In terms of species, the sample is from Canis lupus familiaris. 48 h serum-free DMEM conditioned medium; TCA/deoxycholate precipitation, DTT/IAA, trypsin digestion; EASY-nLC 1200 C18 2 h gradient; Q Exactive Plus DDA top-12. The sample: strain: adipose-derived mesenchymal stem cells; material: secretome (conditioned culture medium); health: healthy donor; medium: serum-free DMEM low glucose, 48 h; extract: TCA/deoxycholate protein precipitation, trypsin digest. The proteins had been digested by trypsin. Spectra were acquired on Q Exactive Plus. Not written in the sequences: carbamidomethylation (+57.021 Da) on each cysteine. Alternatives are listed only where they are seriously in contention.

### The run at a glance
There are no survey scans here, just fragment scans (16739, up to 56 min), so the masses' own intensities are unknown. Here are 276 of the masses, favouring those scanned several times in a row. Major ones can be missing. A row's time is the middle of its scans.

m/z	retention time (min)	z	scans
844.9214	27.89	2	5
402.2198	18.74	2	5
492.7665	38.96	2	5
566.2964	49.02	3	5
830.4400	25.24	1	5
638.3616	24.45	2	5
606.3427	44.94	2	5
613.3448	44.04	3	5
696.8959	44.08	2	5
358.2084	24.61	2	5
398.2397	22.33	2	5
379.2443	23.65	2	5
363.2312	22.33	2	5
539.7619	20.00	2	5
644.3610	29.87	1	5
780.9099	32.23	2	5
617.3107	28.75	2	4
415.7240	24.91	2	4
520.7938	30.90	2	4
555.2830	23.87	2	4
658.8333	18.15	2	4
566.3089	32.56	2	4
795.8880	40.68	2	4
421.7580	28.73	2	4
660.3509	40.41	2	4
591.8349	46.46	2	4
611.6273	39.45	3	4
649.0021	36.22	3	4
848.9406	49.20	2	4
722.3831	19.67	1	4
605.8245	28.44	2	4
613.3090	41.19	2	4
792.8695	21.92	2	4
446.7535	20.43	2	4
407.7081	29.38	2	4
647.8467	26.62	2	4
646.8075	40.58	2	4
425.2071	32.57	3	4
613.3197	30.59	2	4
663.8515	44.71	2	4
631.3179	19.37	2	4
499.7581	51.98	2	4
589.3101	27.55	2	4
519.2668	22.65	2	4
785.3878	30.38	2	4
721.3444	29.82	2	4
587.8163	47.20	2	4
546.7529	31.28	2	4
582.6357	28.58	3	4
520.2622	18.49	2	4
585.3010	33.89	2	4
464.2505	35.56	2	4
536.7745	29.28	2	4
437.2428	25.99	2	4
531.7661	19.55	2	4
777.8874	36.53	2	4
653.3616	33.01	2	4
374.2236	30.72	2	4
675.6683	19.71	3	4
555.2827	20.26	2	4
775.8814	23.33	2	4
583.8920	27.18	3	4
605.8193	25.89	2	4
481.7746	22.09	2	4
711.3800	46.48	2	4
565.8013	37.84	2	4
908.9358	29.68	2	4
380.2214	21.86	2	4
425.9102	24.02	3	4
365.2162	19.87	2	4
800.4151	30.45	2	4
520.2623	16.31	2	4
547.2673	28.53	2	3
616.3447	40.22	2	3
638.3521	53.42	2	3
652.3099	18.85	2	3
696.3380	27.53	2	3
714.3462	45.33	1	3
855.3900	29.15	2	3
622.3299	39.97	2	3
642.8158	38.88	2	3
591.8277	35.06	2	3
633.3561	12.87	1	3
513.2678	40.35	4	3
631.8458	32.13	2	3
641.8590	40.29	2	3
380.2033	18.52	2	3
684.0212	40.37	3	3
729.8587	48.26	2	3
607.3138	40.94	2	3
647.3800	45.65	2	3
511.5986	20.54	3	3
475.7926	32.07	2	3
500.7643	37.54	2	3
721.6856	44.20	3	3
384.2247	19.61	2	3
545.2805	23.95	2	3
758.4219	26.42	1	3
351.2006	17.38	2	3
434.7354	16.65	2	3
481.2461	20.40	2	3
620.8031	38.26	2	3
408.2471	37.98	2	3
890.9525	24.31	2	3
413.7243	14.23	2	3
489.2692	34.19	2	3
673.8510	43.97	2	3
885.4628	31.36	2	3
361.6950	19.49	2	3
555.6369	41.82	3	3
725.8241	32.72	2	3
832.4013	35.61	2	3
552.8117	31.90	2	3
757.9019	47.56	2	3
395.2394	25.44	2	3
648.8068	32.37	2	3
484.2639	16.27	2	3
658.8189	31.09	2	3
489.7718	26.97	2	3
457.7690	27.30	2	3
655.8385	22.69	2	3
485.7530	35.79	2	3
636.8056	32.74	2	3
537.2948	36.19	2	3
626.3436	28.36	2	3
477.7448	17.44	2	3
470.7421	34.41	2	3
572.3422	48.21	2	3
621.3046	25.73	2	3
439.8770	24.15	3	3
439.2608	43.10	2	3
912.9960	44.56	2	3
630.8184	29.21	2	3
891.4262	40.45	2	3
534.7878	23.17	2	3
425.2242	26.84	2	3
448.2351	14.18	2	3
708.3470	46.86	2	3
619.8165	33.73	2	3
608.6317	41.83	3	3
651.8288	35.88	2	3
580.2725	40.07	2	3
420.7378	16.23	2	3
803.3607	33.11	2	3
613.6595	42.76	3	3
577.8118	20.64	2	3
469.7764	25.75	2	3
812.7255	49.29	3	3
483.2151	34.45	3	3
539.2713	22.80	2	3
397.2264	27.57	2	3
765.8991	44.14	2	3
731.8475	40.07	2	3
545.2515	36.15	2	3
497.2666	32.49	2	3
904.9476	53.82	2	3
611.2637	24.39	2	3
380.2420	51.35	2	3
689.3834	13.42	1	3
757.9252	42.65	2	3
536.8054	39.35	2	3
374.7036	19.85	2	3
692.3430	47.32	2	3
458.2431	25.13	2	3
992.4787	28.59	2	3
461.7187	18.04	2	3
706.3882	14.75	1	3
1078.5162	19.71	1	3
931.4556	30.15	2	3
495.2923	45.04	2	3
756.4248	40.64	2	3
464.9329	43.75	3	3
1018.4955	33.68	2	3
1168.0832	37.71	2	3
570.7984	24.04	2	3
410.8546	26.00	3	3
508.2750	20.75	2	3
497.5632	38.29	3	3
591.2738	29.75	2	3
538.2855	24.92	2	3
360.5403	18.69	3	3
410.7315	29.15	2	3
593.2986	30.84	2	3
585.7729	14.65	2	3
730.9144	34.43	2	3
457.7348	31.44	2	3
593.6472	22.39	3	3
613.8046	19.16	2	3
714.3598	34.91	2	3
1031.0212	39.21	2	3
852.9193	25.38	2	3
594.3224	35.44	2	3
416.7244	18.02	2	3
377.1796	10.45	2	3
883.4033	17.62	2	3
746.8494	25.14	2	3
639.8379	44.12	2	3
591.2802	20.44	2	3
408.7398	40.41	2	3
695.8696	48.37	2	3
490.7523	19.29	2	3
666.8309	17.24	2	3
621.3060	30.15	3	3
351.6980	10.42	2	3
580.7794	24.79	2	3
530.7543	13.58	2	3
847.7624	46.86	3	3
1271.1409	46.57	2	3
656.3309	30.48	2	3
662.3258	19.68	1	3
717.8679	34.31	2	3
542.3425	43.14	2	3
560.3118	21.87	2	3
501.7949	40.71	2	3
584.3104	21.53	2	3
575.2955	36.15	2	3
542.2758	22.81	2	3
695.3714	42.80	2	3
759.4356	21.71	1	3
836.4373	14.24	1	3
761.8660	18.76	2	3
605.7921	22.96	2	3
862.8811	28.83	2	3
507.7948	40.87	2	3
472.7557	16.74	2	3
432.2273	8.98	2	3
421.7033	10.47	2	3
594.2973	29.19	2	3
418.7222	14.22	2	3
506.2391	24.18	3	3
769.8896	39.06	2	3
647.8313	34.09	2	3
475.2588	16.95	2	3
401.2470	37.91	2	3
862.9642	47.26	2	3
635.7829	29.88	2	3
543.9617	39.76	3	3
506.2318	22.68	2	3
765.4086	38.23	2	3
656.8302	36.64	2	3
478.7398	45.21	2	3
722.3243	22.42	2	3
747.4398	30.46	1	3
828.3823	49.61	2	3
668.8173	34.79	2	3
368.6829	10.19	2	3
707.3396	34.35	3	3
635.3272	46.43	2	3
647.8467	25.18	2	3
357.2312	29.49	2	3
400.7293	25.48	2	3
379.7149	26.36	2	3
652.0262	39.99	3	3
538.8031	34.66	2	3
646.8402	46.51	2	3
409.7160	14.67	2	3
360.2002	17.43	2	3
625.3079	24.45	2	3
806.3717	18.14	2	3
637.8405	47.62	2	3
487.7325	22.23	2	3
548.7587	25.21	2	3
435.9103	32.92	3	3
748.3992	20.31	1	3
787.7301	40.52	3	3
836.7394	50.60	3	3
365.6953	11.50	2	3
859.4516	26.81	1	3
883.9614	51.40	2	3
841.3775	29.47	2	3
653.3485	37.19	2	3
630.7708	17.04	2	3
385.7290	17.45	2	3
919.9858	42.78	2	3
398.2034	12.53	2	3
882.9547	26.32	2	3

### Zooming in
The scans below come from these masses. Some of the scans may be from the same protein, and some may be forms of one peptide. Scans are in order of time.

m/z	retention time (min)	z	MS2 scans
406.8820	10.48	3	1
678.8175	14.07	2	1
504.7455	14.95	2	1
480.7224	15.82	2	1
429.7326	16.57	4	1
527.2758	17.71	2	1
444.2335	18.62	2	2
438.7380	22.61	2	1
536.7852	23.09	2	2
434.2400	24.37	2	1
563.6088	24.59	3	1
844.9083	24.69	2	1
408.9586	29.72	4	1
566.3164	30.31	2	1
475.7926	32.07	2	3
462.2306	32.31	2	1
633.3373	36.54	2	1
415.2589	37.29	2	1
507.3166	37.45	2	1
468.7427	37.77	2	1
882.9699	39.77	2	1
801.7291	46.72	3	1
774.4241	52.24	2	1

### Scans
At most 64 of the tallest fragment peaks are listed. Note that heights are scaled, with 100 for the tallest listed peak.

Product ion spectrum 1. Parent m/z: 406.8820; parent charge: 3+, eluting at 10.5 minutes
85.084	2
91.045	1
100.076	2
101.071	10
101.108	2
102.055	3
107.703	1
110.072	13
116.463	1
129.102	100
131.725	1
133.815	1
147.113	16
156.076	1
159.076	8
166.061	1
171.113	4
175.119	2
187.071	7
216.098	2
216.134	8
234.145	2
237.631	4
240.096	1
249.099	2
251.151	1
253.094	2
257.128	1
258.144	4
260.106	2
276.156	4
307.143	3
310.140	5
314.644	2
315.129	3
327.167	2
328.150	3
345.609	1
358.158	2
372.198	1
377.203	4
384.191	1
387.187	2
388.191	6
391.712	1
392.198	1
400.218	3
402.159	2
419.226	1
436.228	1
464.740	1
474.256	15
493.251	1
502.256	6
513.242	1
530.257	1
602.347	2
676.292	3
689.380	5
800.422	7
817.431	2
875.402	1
ID: SKGEQSKPTEK - confident, 99%
From: Calpastatin (CAST, A0A8C0N720)
Explained peaks: 101.071 imm Q, 101.108 imm K, 102.055 imm E, 129.102 y1-H2O, 147.113 y1, 216.134 b2, 237.631 y4 2+, 258.144 y2-H2O, 276.156 y2, 310.140 int. PTE-H2O, 315.129 int. GEQ, 328.150 int. PTE, 377.203 y3, 384.191 b4-H2O, 400.218 y7-H2O 2+, 402.159 int. GEQS, 464.740 y8-H2O 2+, 474.256 y4, 493.251 y9-H2O 2+, 502.256 y9 2+, 530.257 b5, 602.347 y5, 689.380 y6, 800.422 y7-NH3, 817.431 y7

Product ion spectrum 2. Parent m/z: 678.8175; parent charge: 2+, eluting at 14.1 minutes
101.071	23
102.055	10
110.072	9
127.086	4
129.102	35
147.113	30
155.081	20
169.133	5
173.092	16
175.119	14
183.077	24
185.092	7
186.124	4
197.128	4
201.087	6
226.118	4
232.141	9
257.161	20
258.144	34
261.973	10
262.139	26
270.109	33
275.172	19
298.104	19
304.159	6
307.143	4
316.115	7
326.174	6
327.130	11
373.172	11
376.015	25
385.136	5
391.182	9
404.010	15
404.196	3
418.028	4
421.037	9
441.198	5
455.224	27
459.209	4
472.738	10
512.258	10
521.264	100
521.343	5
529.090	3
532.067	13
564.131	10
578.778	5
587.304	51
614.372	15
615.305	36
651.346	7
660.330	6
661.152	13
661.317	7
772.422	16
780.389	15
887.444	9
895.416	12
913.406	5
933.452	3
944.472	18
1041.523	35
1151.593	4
ID: EADPGDGKPVEDK - confident, 99%
From: Calpastatin (CAST, A0A8C0N720)
Explained peaks: 102.055 a1, 127.086 int. PG-CO, 129.102 y1-H2O, 147.113 y1, 155.081 int. PG, 169.133 int. PV-CO, 173.092 a2, 183.077 b2-H2O, 186.124 int. GK, 197.128 int. PV, 201.087 b2, 262.139 y2, 270.109 int. DPG, 298.104 b3-H2O, 316.115 b3, 326.174 int. PVE, 327.130 int. PGDG, 373.172 y3-H2O, 385.136 int. DPGD, 391.182 y3, 441.198 int. PVED, 455.224 int. PGDGK, 472.738 y9 2+, 512.258 y10-H2O 2+, 521.264 y10 2+, 578.778 y11 2+, 587.304 y5, 772.422 y7, 887.444 y8, 944.472 y9, 1041.523 y10

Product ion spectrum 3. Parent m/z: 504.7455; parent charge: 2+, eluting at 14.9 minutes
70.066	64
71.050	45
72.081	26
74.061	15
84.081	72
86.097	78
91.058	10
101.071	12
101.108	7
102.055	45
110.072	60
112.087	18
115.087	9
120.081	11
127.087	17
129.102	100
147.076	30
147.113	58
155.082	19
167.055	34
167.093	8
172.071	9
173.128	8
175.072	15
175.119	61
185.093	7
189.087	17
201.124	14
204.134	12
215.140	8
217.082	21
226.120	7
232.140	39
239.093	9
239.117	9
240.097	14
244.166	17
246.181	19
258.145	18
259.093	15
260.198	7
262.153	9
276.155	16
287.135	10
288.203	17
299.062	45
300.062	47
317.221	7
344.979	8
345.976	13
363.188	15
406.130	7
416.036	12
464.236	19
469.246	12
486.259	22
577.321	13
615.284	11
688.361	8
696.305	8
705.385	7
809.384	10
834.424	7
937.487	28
ID: SSEQLTSEK - confident, 99%
From: Calpastatin (CAST, A0A8C0N720)
Explained peaks: 74.061 imm T, 84.081 imm K-NH3, 86.097 imm L/I, 101.071 imm Q, 101.108 imm K, 102.055 imm E, 129.102 y1-H2O, 147.076 a2, 147.113 y1, 175.072 b2, 258.145 y2-H2O, 276.155 y2, 363.188 y3, 464.236 y4, 577.321 y5, 705.385 y6, 834.424 y7

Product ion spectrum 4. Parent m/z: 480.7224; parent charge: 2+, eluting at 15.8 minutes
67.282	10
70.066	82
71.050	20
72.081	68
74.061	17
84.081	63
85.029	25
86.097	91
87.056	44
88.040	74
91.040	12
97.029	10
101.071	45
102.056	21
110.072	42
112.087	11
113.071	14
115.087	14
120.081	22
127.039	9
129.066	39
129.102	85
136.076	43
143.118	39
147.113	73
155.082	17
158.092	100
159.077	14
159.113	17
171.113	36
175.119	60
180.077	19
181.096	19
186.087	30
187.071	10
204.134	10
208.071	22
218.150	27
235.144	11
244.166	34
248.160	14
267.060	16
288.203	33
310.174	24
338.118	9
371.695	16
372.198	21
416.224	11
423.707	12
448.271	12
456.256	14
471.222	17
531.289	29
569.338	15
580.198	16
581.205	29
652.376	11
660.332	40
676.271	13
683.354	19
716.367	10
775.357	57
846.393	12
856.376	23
ID: NADENELR - confident, 99%
From: Collagen alpha-1(XIV) chain (COL14A1, A0A8C0MKV9)
Explained peaks: 86.097 imm L/I, 87.056 a1, 88.040 imm D, 102.056 imm E, 112.087 imm R-NH3, 158.092 a2, 175.119 y1, 186.087 b2, 288.203 y2, 531.289 y4, 660.332 y5, 775.357 y6, 846.393 y7

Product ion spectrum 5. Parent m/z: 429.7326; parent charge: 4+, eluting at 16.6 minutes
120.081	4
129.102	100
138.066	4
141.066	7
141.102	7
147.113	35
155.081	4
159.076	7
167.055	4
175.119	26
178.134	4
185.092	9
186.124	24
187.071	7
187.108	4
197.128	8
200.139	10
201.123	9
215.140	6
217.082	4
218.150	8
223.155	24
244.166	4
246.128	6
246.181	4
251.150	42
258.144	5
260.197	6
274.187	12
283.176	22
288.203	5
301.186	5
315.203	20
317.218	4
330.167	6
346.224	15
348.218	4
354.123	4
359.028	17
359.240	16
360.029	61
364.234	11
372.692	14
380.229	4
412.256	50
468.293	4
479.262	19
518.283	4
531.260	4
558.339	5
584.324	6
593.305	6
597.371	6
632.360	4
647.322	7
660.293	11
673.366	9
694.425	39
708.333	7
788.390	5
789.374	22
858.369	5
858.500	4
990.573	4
ID: HLLDNDEGKPGKPPAK - confident, 99%
From: Calpastatin (CAST, A0A8C0N720)
Explained peaks: 129.102 y1-H2O, 147.113 y1, 200.139 y2-H2O, 201.123 y2-NH3, 218.150 y2, 223.155 a2, 251.150 b2, 283.176 int. GKP, 315.203 y3, 346.224 b3-H2O, 364.234 b3, 380.229 int. PGKP, 412.256 y4, 479.262 b4, 593.305 b5, 597.371 y6, 694.425 y7, 708.333 b6, 990.573 y10-H2O

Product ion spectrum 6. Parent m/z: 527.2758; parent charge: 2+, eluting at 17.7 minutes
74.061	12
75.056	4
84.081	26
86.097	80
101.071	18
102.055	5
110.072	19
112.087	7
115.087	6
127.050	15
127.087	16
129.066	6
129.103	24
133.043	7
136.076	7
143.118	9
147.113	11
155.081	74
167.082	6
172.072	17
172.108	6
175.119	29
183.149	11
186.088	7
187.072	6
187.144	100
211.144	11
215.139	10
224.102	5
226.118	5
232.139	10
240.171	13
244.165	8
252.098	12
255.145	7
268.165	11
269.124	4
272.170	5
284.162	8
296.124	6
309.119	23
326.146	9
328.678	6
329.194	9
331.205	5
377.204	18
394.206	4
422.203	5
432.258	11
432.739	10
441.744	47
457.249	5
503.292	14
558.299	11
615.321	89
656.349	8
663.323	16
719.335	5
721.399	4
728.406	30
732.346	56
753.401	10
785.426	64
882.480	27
ID: GNPGIGTQGPR - confident, 99%
From: Collagen alpha-1(XIV) chain (COL14A1, A0A8C0MKV9)
Explained peaks: 74.061 imm T, 86.097 imm L/I, 101.071 imm Q, 112.087 imm R-NH3, 127.087 int. PG-CO, 155.081 int. PG, 172.072 b2, 175.119 y1, 186.088 int. QG, 252.098 b3-NH3, 255.145 y2-NH3, 268.165 int. PGI, 269.124 b3, 272.170 y2, 309.119 b4-NH3, 326.146 b4, 329.194 y3, 422.203 b5-NH3, 432.739 y9-H2O 2+, 441.744 y9 2+, 457.249 y4, 558.299 y5, 615.321 y6, 728.406 y7, 785.426 y8, 882.480 y9

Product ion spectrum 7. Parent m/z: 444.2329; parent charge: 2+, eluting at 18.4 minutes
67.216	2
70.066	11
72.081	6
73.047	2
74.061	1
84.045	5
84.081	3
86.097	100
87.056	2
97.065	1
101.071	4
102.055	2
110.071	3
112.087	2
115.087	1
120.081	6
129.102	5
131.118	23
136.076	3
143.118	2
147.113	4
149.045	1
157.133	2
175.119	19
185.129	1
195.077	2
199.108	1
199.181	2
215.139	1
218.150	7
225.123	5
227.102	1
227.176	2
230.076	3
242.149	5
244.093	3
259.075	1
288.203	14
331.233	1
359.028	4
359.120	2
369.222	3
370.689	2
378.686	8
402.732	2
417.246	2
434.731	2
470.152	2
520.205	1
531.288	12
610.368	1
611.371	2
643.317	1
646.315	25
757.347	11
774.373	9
ID: LQDNELR - confident, 99%
From: Vasorin (VASN, A0A8C0RCN8)
Explained peaks: 84.045 imm E-H2O, 86.097 imm L/I, 87.056 imm N, 101.071 imm Q, 102.055 imm E, 112.087 imm R-NH3, 175.119 y1, 225.123 b2-NH3, 230.076 int. DN, 242.149 b2, 244.093 int. QD, 288.203 y2, 359.120 int. DNE, 378.686 y6-H2O 2+, 417.246 y3, 531.288 y4, 646.315 y5, 757.347 y6-NH3, 774.373 y6

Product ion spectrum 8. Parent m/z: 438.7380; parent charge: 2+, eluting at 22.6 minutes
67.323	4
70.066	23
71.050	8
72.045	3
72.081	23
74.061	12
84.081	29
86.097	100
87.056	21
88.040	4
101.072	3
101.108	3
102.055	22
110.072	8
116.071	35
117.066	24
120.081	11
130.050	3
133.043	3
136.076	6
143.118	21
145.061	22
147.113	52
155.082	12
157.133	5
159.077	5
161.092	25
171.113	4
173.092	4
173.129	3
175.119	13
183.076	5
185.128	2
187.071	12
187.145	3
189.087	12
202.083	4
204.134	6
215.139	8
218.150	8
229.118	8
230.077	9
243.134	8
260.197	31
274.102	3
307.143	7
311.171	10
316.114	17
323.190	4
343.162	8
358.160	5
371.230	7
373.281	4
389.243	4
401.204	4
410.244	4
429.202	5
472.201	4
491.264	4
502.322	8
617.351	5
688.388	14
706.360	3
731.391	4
ID: STGEEILK - confident, 99%
From: Calpastatin (CAST, A0A8C0N720)
Explained peaks: 74.061 imm T, 84.081 imm K-NH3, 86.097 imm L/I, 101.108 imm K, 102.055 imm E, 147.113 y1, 161.092 a2, 189.087 b2, 260.197 y2, 316.114 int. GEE, 373.281 y3, 429.202 int. GEEI, 502.322 y4, 688.388 y6

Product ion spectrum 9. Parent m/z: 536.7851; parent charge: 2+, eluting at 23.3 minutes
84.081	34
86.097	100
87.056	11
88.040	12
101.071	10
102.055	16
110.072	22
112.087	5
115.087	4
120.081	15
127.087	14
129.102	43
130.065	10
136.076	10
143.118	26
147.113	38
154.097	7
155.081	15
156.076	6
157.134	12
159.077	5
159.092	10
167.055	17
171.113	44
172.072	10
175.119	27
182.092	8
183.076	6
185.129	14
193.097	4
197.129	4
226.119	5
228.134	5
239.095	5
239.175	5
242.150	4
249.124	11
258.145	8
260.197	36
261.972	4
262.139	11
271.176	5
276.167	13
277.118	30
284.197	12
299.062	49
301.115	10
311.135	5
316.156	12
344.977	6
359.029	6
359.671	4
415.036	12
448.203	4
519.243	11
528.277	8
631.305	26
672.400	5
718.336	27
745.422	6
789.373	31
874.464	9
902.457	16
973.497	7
ID: VALASPEETR - confident, 99%
From: Vasorin (VASN, A0A8C0RCN8)
Explained peaks: 86.097 imm L/I, 102.055 imm E, 112.087 imm R-NH3, 143.118 a2, 171.113 b2, 175.119 y1, 276.167 y2, 284.197 b3, 316.156 y5 2+, 359.671 y6 2+, 528.277 prec-NH3 2+, 631.305 y5, 718.336 y6, 789.373 y7, 902.457 y8, 973.497 y9

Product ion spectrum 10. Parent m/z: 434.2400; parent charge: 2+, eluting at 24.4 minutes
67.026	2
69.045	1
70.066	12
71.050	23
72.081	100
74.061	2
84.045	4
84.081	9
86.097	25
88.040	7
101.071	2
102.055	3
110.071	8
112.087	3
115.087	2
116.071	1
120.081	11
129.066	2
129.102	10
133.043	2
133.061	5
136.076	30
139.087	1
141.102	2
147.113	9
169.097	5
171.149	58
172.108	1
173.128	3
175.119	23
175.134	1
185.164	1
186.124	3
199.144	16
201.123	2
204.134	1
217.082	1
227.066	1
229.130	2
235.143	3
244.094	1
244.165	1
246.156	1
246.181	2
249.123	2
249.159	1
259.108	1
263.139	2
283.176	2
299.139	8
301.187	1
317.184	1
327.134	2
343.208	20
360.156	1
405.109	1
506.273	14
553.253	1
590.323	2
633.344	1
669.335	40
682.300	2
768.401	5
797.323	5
ID: VVYYPAR - confident, 99%
From: Collagen alpha-1(XIV) chain (COL14A1, A0A8C0MKV9)
Explained peaks: 70.066 imm P, 72.081 imm V, 112.087 imm R-NH3, 136.076 imm Y, 141.102 int. PA-CO, 169.097 int. PA, 171.149 a2, 175.119 y1, 199.144 b2, 229.130 y2-NH3, 235.143 int. VY-CO, 246.156 y2, 263.139 int. VY, 299.139 int. YY-CO, 327.134 int. YY, 343.208 y3, 506.273 y4, 669.335 y5, 768.401 y6

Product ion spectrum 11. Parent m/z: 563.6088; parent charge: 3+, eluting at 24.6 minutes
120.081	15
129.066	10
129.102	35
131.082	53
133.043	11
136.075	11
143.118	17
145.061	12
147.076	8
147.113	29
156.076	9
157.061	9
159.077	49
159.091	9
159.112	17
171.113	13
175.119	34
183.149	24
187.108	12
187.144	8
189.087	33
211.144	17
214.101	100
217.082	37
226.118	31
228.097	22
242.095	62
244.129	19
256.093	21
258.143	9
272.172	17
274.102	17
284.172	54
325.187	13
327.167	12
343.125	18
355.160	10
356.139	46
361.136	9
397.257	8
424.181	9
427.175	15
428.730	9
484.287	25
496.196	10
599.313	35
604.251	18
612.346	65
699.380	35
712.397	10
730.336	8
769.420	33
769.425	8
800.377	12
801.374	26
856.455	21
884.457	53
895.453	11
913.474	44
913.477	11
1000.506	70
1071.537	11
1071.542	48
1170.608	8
ID: ASSEGSVASGSGLDSLHK - confident, 99%
From: Actin related protein 2/3 complex subunit 1B (ARPC1B, A0A8C0RL57)
Explained peaks: 129.102 y1-H2O, 131.082 a2, 147.113 y1, 159.077 b2, 226.118 int. GSV-H2O, 228.097 b3-H2O, 244.129 int. GSV, 256.093 int. SEG-H2O, 258.143 int. SVA, 274.102 int. SEG, 284.172 y2, 361.136 int. SSEG, 397.257 y3, 428.730 y8 2+, 484.287 y4, 599.313 y5, 712.397 y6, 769.420 y7, 800.377 y17-H2O 2+, 856.455 y8, 913.474 y9, 1000.506 y10, 1071.542 y11, 1170.608 y12

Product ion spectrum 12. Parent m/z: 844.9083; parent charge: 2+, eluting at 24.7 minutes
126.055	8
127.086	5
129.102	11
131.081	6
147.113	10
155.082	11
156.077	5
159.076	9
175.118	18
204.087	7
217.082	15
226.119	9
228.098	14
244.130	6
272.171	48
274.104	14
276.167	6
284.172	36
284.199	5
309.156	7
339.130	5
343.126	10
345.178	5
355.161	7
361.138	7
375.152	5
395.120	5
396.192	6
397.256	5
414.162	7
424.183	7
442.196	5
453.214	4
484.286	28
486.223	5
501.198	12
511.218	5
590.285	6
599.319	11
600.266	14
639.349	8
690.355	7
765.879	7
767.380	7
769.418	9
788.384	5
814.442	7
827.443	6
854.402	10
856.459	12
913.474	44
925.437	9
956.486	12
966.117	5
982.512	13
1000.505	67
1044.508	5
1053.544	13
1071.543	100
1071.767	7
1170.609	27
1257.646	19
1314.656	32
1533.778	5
Same neutral mass as scan 11, in a different charge state and at about the same time. Recurring here: that scan's y4, y5, y7, y8, y9, y10, y11 and y12.
ID: ASSEGSVASGSGLDSLHK - confident, 99%
From: Actin related protein 2/3 complex subunit 1B (ARPC1B, A0A8C0RL57)
Explained peaks: 129.102 y1-H2O, 131.081 a2, 147.113 y1, 159.076 b2, 217.082 int. SE, 226.119 int. GSV-H2O, 228.098 b3-H2O, 244.130 int. GSV, 274.104 int. SEG, 284.172 y2, 345.178 int. SVAS, 361.138 int. SSEG, 375.152 b4, 397.256 y3, 414.162 b5-H2O, 484.286 y4, 501.198 b6-H2O, 599.319 y5, 600.266 b7-H2O, 765.879 y16 2+, 769.418 y7, 856.459 y8, 913.474 y9, 1000.505 y10, 1053.544 y11-H2O, 1071.543 y11, 1170.609 y12, 1257.646 y13, 1314.656 y14

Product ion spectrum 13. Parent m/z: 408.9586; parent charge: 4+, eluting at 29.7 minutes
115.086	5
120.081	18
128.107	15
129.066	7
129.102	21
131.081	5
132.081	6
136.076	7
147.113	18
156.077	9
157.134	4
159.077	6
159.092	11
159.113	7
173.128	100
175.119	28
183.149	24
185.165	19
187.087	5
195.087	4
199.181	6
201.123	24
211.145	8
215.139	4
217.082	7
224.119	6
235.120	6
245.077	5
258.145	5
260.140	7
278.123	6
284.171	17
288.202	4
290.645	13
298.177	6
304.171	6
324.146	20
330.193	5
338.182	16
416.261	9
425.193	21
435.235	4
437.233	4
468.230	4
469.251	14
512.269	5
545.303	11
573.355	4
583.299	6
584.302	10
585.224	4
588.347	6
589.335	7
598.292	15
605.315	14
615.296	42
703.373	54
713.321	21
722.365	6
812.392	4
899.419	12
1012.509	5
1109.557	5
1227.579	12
ID: VTWHPLSVDEGQHK - confident, 99%
From: Collagen alpha-1(XIV) chain (COL14A1, A0A8C0MKV9)
Explained peaks: 129.102 y1-H2O, 147.113 y1, 159.092 imm W, 173.128 a2, 201.123 b2, 284.171 y2, 290.645 y5-H2O 2+, 298.177 int. PLS, 425.193 int. TWH, 435.235 int. HPLS, 469.251 y4, 512.269 int. PLSVD, 598.292 y5, 615.296 y11-NH3 2+, 713.321 y6, 812.392 y7, 899.419 y8, 1012.509 y9, 1109.557 y10

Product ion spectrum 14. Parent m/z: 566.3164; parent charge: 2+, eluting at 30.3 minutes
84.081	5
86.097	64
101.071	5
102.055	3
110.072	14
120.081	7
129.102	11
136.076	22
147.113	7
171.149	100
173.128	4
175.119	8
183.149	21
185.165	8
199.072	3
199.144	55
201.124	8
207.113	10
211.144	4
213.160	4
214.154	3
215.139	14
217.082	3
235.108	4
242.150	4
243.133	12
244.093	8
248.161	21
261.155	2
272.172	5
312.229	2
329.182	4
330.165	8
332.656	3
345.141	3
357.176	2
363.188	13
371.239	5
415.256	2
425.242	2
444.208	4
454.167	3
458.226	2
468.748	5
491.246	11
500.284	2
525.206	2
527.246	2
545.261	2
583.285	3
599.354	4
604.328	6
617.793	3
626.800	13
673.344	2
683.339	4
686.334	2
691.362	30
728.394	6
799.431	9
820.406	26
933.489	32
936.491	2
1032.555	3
ID: VVIESLQDTK - confident, 99%
From: Collagen alpha-1(XIV) chain (COL14A1, A0A8C0MKV9)
Explained peaks: 84.081 imm K-NH3, 86.097 imm L/I, 101.071 imm Q, 102.055 imm E, 129.102 y1-H2O, 147.113 y1, 171.149 a2, 173.128 int. SL-CO, 185.165 int. VI-CO, 199.072 int. ES-H2O, 199.144 b2, 201.124 int. SL, 213.160 int. VI, 214.154 int. LQ-CO, 215.139 int. IE-CO, 217.082 int. ES, 242.150 int. LQ, 243.133 int. IE, 244.093 int. QD, 248.161 y2, 312.229 b3, 329.182 int. SLQ, 330.165 int. IES, 345.141 int. QDT, 357.176 int. LQD, 363.188 y3, 444.208 int. SLQD, 458.226 int. ESLQ, 491.246 y4, 604.328 y5, 691.362 y6, 820.406 y7, 933.489 y8, 1032.555 y9

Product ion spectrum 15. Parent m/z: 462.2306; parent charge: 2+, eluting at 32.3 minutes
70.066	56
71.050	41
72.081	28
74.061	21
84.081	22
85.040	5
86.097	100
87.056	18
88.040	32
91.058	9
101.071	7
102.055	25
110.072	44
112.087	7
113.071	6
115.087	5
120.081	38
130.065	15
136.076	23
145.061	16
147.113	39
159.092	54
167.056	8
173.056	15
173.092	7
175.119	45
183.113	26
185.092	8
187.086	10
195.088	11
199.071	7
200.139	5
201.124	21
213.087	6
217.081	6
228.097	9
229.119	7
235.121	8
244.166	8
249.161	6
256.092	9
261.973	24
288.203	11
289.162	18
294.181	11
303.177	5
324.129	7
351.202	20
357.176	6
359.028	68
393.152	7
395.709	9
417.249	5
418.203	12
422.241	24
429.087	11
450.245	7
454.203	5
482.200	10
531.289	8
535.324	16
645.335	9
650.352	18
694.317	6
ID: DGTDLAGFK - probable, 90%
From: Collagen alpha-1(XIV) chain (COL14A1, A0A8C0MKV9)
Explained peaks: 74.061 imm T, 84.081 imm K-NH3, 86.097 imm L/I, 88.040 a1, 120.081 imm F, 145.061 a2, 147.113 y1, 173.056 b2, 256.092 b3-H2O, 294.181 y2, 351.202 y3, 357.176 int. DLAG, 395.709 y8-H2O 2+, 422.241 y4, 535.324 y5, 650.352 y6

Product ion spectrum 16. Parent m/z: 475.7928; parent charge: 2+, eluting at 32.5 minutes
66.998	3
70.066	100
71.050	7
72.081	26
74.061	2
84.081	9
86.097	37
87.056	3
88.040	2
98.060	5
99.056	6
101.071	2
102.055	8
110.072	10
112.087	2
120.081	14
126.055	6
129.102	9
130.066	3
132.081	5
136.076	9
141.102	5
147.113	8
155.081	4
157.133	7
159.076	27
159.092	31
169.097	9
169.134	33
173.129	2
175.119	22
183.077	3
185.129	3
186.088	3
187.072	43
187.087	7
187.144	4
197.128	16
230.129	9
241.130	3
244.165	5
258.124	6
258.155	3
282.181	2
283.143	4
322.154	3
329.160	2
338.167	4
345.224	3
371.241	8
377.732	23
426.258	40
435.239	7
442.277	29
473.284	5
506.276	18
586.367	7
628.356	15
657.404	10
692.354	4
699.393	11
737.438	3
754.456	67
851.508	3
ID: VPPAIQGLR - confident, 99%
From: Vasorin (VASN, A0A8C0RCN8)
Explained peaks: 70.066 imm P, 72.081 imm V, 86.097 imm L/I, 101.071 imm Q, 112.087 imm R-NH3, 141.102 int. PA-CO, 157.133 int. AI-CO, 169.097 int. PA, 169.134 a2, 175.119 y1, 185.129 int. AI, 186.088 int. QG, 197.128 b2, 282.181 int. PAI, 345.224 y3, 377.732 y7 2+, 426.258 y8 2+, 473.284 y4, 586.367 y5, 657.404 y6, 754.456 y7, 851.508 y8

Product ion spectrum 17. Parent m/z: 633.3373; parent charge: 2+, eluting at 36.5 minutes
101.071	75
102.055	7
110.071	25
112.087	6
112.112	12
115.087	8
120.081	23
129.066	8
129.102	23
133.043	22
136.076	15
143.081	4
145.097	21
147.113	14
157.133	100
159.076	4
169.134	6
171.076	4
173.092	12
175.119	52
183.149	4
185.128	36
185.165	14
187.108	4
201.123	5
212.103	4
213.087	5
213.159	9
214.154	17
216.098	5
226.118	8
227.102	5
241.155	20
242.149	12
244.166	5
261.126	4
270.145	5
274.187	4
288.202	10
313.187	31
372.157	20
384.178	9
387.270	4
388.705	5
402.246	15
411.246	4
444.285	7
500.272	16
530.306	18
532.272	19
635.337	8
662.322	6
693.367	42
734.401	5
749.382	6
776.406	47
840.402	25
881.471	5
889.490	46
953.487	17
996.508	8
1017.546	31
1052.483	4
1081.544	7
ID: AIQIM(ox)YQNLR - confident, 99%
From: Carboxypeptidase Q (CPQ, A0A8I3NSJ7)
Explained peaks: 101.071 imm Q, 112.087 imm R-NH3, 136.076 imm Y, 157.133 a2, 175.119 y1, 185.128 b2, 288.202 y2, 313.187 b3, 402.246 y3, 530.306 y4, 693.367 y5, 776.406 y6-CH4SO, 840.402 y6, 889.490 y7-CH4SO, 953.487 y7, 1017.546 y8-CH4SO, 1081.544 y8

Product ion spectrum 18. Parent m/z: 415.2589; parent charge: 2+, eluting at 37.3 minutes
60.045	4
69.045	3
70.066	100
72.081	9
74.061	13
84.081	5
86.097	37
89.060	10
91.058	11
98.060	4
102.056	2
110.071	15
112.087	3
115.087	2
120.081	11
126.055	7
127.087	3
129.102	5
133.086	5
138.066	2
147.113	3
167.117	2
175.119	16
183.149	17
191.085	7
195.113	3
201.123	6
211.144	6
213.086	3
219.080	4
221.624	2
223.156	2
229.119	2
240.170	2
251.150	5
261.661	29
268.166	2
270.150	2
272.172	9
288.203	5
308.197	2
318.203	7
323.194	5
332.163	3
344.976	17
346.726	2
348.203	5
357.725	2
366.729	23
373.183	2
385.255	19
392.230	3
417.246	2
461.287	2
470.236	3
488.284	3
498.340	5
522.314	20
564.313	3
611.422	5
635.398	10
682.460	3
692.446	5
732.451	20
ID: PPLHLPR - probable, 90%
From: Vasorin (VASN, A0A8C0RCN8)
Explained peaks: 70.066 imm P, 86.097 imm L/I, 110.071 imm H, 112.087 imm R-NH3, 167.117 a2, 175.119 y1, 183.149 int. PL-CO, 195.113 b2, 211.144 int. PL, 223.156 int. LH-CO, 251.150 int. LH, 261.661 y4 2+, 272.172 y2, 308.197 b3, 318.203 y5 2+, 348.203 int. PLH, 366.729 y6 2+, 385.255 y3, 461.287 int. PLHL, 522.314 y4, 635.398 y5, 732.451 y6

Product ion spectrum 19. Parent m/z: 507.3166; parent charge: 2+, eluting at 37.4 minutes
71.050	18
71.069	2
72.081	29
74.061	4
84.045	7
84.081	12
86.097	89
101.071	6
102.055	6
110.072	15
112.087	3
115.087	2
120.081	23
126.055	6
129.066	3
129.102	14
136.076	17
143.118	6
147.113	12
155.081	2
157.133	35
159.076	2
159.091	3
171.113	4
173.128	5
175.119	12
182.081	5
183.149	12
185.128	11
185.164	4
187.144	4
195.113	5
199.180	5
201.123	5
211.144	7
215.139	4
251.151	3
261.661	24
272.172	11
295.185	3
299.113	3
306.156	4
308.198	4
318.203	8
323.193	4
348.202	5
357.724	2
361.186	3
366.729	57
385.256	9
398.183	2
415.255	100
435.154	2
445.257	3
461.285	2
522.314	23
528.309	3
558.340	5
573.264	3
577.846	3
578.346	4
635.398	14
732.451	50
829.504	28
Relative to scan 18, this peptide measures about 184.12 Da heavier. Shared peaks include that scan's y2, y3, y4, y4 2+, y5, y5 2+, y6 and y6 2+.
ID: ALPPLHLPR - confident, 99%
From: Vasorin (VASN, A0A8C0RCN8)
Explained peaks: 86.097 imm L/I, 110.072 imm H, 112.087 imm R-NH3, 157.133 a2, 175.119 y1, 183.149 int. LP-CO, 185.128 b2, 195.113 int. PP, 211.144 int. LP, 251.151 int. LH, 261.661 y4 2+, 272.172 y2, 308.198 int. LPP, 318.203 y5 2+, 348.202 int. PLH, 366.729 y6 2+, 385.256 y3, 415.255 y7 2+, 445.257 int. PPLH, 461.285 int. PLHL, 522.314 y4, 558.340 int. PPLHL, 635.398 y5, 732.451 y6, 829.504 y7

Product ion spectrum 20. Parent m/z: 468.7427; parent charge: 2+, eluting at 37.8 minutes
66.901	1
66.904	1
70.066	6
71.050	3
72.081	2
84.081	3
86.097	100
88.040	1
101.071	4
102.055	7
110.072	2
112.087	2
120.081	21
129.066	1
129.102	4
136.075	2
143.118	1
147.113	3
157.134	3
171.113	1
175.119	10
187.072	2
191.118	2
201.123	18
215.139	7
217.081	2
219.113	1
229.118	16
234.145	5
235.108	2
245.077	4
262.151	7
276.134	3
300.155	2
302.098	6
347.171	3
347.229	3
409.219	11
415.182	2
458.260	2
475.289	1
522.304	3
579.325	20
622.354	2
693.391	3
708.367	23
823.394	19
ID: LDEGLFSR - confident, 99%
From: Vasorin (VASN, A0A8C0RCN8)
Explained peaks: 86.097 imm L/I, 88.040 imm D, 102.055 imm E, 112.087 imm R-NH3, 120.081 imm F, 143.118 int. GL-CO, 171.113 int. GL, 175.119 y1, 187.072 int. EG, 201.123 a2, 217.081 int. DE-CO, 229.118 b2, 235.108 int. FS, 245.077 int. DE, 262.151 y2, 300.155 int. EGL, 302.098 int. DEG, 409.219 y3, 415.182 b4, 522.304 y4, 579.325 y5, 708.367 y6, 823.394 y7

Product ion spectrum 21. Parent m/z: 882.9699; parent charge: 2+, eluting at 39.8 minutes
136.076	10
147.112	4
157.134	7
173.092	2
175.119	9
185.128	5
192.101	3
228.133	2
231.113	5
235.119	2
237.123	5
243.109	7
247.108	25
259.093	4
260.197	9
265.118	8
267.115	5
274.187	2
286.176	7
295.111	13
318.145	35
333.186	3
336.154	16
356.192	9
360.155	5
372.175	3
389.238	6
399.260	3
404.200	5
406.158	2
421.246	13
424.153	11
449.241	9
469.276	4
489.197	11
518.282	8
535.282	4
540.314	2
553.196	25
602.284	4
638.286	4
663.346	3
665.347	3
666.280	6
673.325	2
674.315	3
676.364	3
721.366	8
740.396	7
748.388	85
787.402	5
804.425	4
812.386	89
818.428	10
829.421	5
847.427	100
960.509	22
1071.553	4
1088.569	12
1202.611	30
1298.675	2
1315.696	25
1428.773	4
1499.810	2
ID: YTAILNQIPSQSSSVR via the M+1 peak - confident, 99%
From: Collagen alpha-1(XIV) chain (COL14A1, A0A8C0MKV9)
Explained peaks: 136.076 imm Y, 157.134 int. AI-CO, 173.092 int. TA, 175.119 y1, 185.128 int. AI, 228.133 int. LN, 237.123 a2, 243.109 int. NQ, 247.108 b2-H2O, 265.118 b2, 274.187 y2, 286.176 int. TAI, 318.145 b3-H2O, 336.154 b3, 356.192 int. LNQ, 399.260 int. TAIL, 421.246 a4, 449.241 b4, 469.276 int. ILNQ, 535.282 y5, 663.346 y6, 676.364 b6, 787.402 b7-NH3, 804.425 b7, 829.421 y8-H2O, 847.427 y8, 960.509 y9, 1088.569 y10, 1202.611 y11, 1298.675 b12-H2O, 1315.696 y12, 1428.773 y13, 1499.810 y14

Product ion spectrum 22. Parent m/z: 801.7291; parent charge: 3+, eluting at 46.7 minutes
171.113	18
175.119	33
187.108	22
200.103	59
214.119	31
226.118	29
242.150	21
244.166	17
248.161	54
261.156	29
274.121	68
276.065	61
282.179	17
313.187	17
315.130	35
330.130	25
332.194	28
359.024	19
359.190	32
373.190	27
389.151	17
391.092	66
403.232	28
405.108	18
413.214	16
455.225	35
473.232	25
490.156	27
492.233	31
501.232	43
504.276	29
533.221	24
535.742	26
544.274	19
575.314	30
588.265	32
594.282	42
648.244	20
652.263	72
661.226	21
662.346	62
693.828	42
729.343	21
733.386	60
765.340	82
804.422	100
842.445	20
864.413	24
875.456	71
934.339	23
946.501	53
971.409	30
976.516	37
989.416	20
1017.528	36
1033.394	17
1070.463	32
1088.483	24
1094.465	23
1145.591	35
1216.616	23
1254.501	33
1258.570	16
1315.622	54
ID: AQDSVSAGGESVVAGAAAAAASATAANK - confident, 99%
From: Calpastatin (CAST, A0A8C0N720)
Explained peaks: 171.113 int. VA, 187.108 int. SV, 200.103 b2, 214.119 int. AAA, 261.156 y2, 315.130 b3, 332.194 y3, 403.232 y4, 501.232 b5, 504.276 y5, 575.314 y6, 588.265 b6, 662.346 y7, 733.386 y8, 804.422 y9, 875.456 y10, 946.501 y11, 971.409 b11-H2O, 989.416 b11, 1017.528 y12, 1070.463 b12-H2O, 1088.483 b12, 1145.591 y14, 1216.616 y15, 1315.622 b15

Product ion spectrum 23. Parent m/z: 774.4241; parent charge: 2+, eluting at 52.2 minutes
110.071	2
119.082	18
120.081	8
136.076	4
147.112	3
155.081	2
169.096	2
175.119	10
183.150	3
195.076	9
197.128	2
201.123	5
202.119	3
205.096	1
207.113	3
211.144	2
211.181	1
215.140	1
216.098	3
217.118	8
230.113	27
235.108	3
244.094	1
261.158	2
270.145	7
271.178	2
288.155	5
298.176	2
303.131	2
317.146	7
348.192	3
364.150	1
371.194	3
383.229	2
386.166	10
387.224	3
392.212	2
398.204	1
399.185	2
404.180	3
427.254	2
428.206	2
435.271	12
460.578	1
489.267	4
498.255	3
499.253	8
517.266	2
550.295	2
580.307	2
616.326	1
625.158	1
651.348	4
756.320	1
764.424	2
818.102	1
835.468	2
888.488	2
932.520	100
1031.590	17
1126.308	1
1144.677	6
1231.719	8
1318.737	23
ID: TQSSLVPALTDFIR - confident, 99%
From: Protein CutA (CUTA, A0A8C0N927)
Explained peaks: 120.081 imm F, 169.096 int. PA, 175.119 y1, 197.128 int. VP, 201.123 int. SL, 202.119 a2, 215.140 int. LT, 216.098 int. QS, 230.113 b2, 261.158 int. FI, 270.145 int. SSL-H2O, 271.178 y2-NH3, 288.155 int. SSL, 303.131 int. QSS, 317.146 b3, 364.150 int. TDF, 383.229 int. PALT, 386.166 b4-H2O, 387.224 int. SSLV, 404.180 b4, 435.271 y3, 489.267 a5, 498.255 int. PALTD, 499.253 b5-H2O, 517.266 b5, 550.295 y4, 616.326 b6, 651.348 y5, 764.424 y6, 835.468 y7, 932.520 y8, 1031.590 y9, 1144.677 y10, 1231.719 y11, 1318.737 y12

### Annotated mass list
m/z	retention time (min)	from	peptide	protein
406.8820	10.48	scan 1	SKGEQSKPTEK	CAST
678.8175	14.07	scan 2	EADPGDGKPVEDK	CAST
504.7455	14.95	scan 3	SSEQLTSEK	CAST
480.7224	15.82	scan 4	NADENELR	COL14A1
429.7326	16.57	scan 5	HLLDNDEGKPGKPPAK	CAST
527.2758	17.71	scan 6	GNPGIGTQGPR	COL14A1
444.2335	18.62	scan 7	LQDNELR	VASN
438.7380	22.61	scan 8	STGEEILK	CAST
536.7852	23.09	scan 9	VALASPEETR	VASN
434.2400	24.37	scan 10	VVYYPAR	COL14A1
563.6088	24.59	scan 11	ASSEGSVASGSGLDSLHK	ARPC1B
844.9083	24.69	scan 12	ASSEGSVASGSGLDSLHK	ARPC1B
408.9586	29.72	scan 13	VTWHPLSVDEGQHK	COL14A1
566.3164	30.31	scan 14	VVIESLQDTK	COL14A1
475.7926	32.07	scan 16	VPPAIQGLR	VASN
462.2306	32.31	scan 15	DGTDLAGFK	COL14A1
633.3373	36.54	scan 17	AIQIM(ox)YQNLR	CPQ
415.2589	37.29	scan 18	PPLHLPR	VASN
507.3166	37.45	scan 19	ALPPLHLPR	VASN
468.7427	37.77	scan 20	LDEGLFSR	VASN
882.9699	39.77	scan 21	YTAILNQIPSQSSSVR via the M+1 peak	COL14A1
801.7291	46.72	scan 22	AQDSVSAGGESVVAGAAAAAASATAANK	CAST
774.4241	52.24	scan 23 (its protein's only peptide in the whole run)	TQSSLVPALTDFIR	CUTA (rests on one peptide)

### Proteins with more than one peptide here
- Scans 1, 2, 3, 5, 8 and 22: 6 peptides of Calpastatin (CAST, A0A8C0N720). These scans cover residues 170-178, 186-213, 343-350, 471-481, 535-547 and 711-726 of its 918 residues.
- Scans 4, 6, 10, 13, 14, 15 and 21: 7 peptides of Collagen alpha-1(XIV) chain (COL14A1, A0A8C0MKV9). These scans cover residues 296-303, 385-391, 642-655, 950-959, 1223-1231, 1635-1650 and 1702-1712 of its 1796 residues.
- Scans 7, 9, 16, 18, 19 and 20: 6 peptides of Vasorin (VASN, A0A8C0RCN8). These scans cover residues 154-169, 206-213, 230-238 and 317-326 of its 672 residues.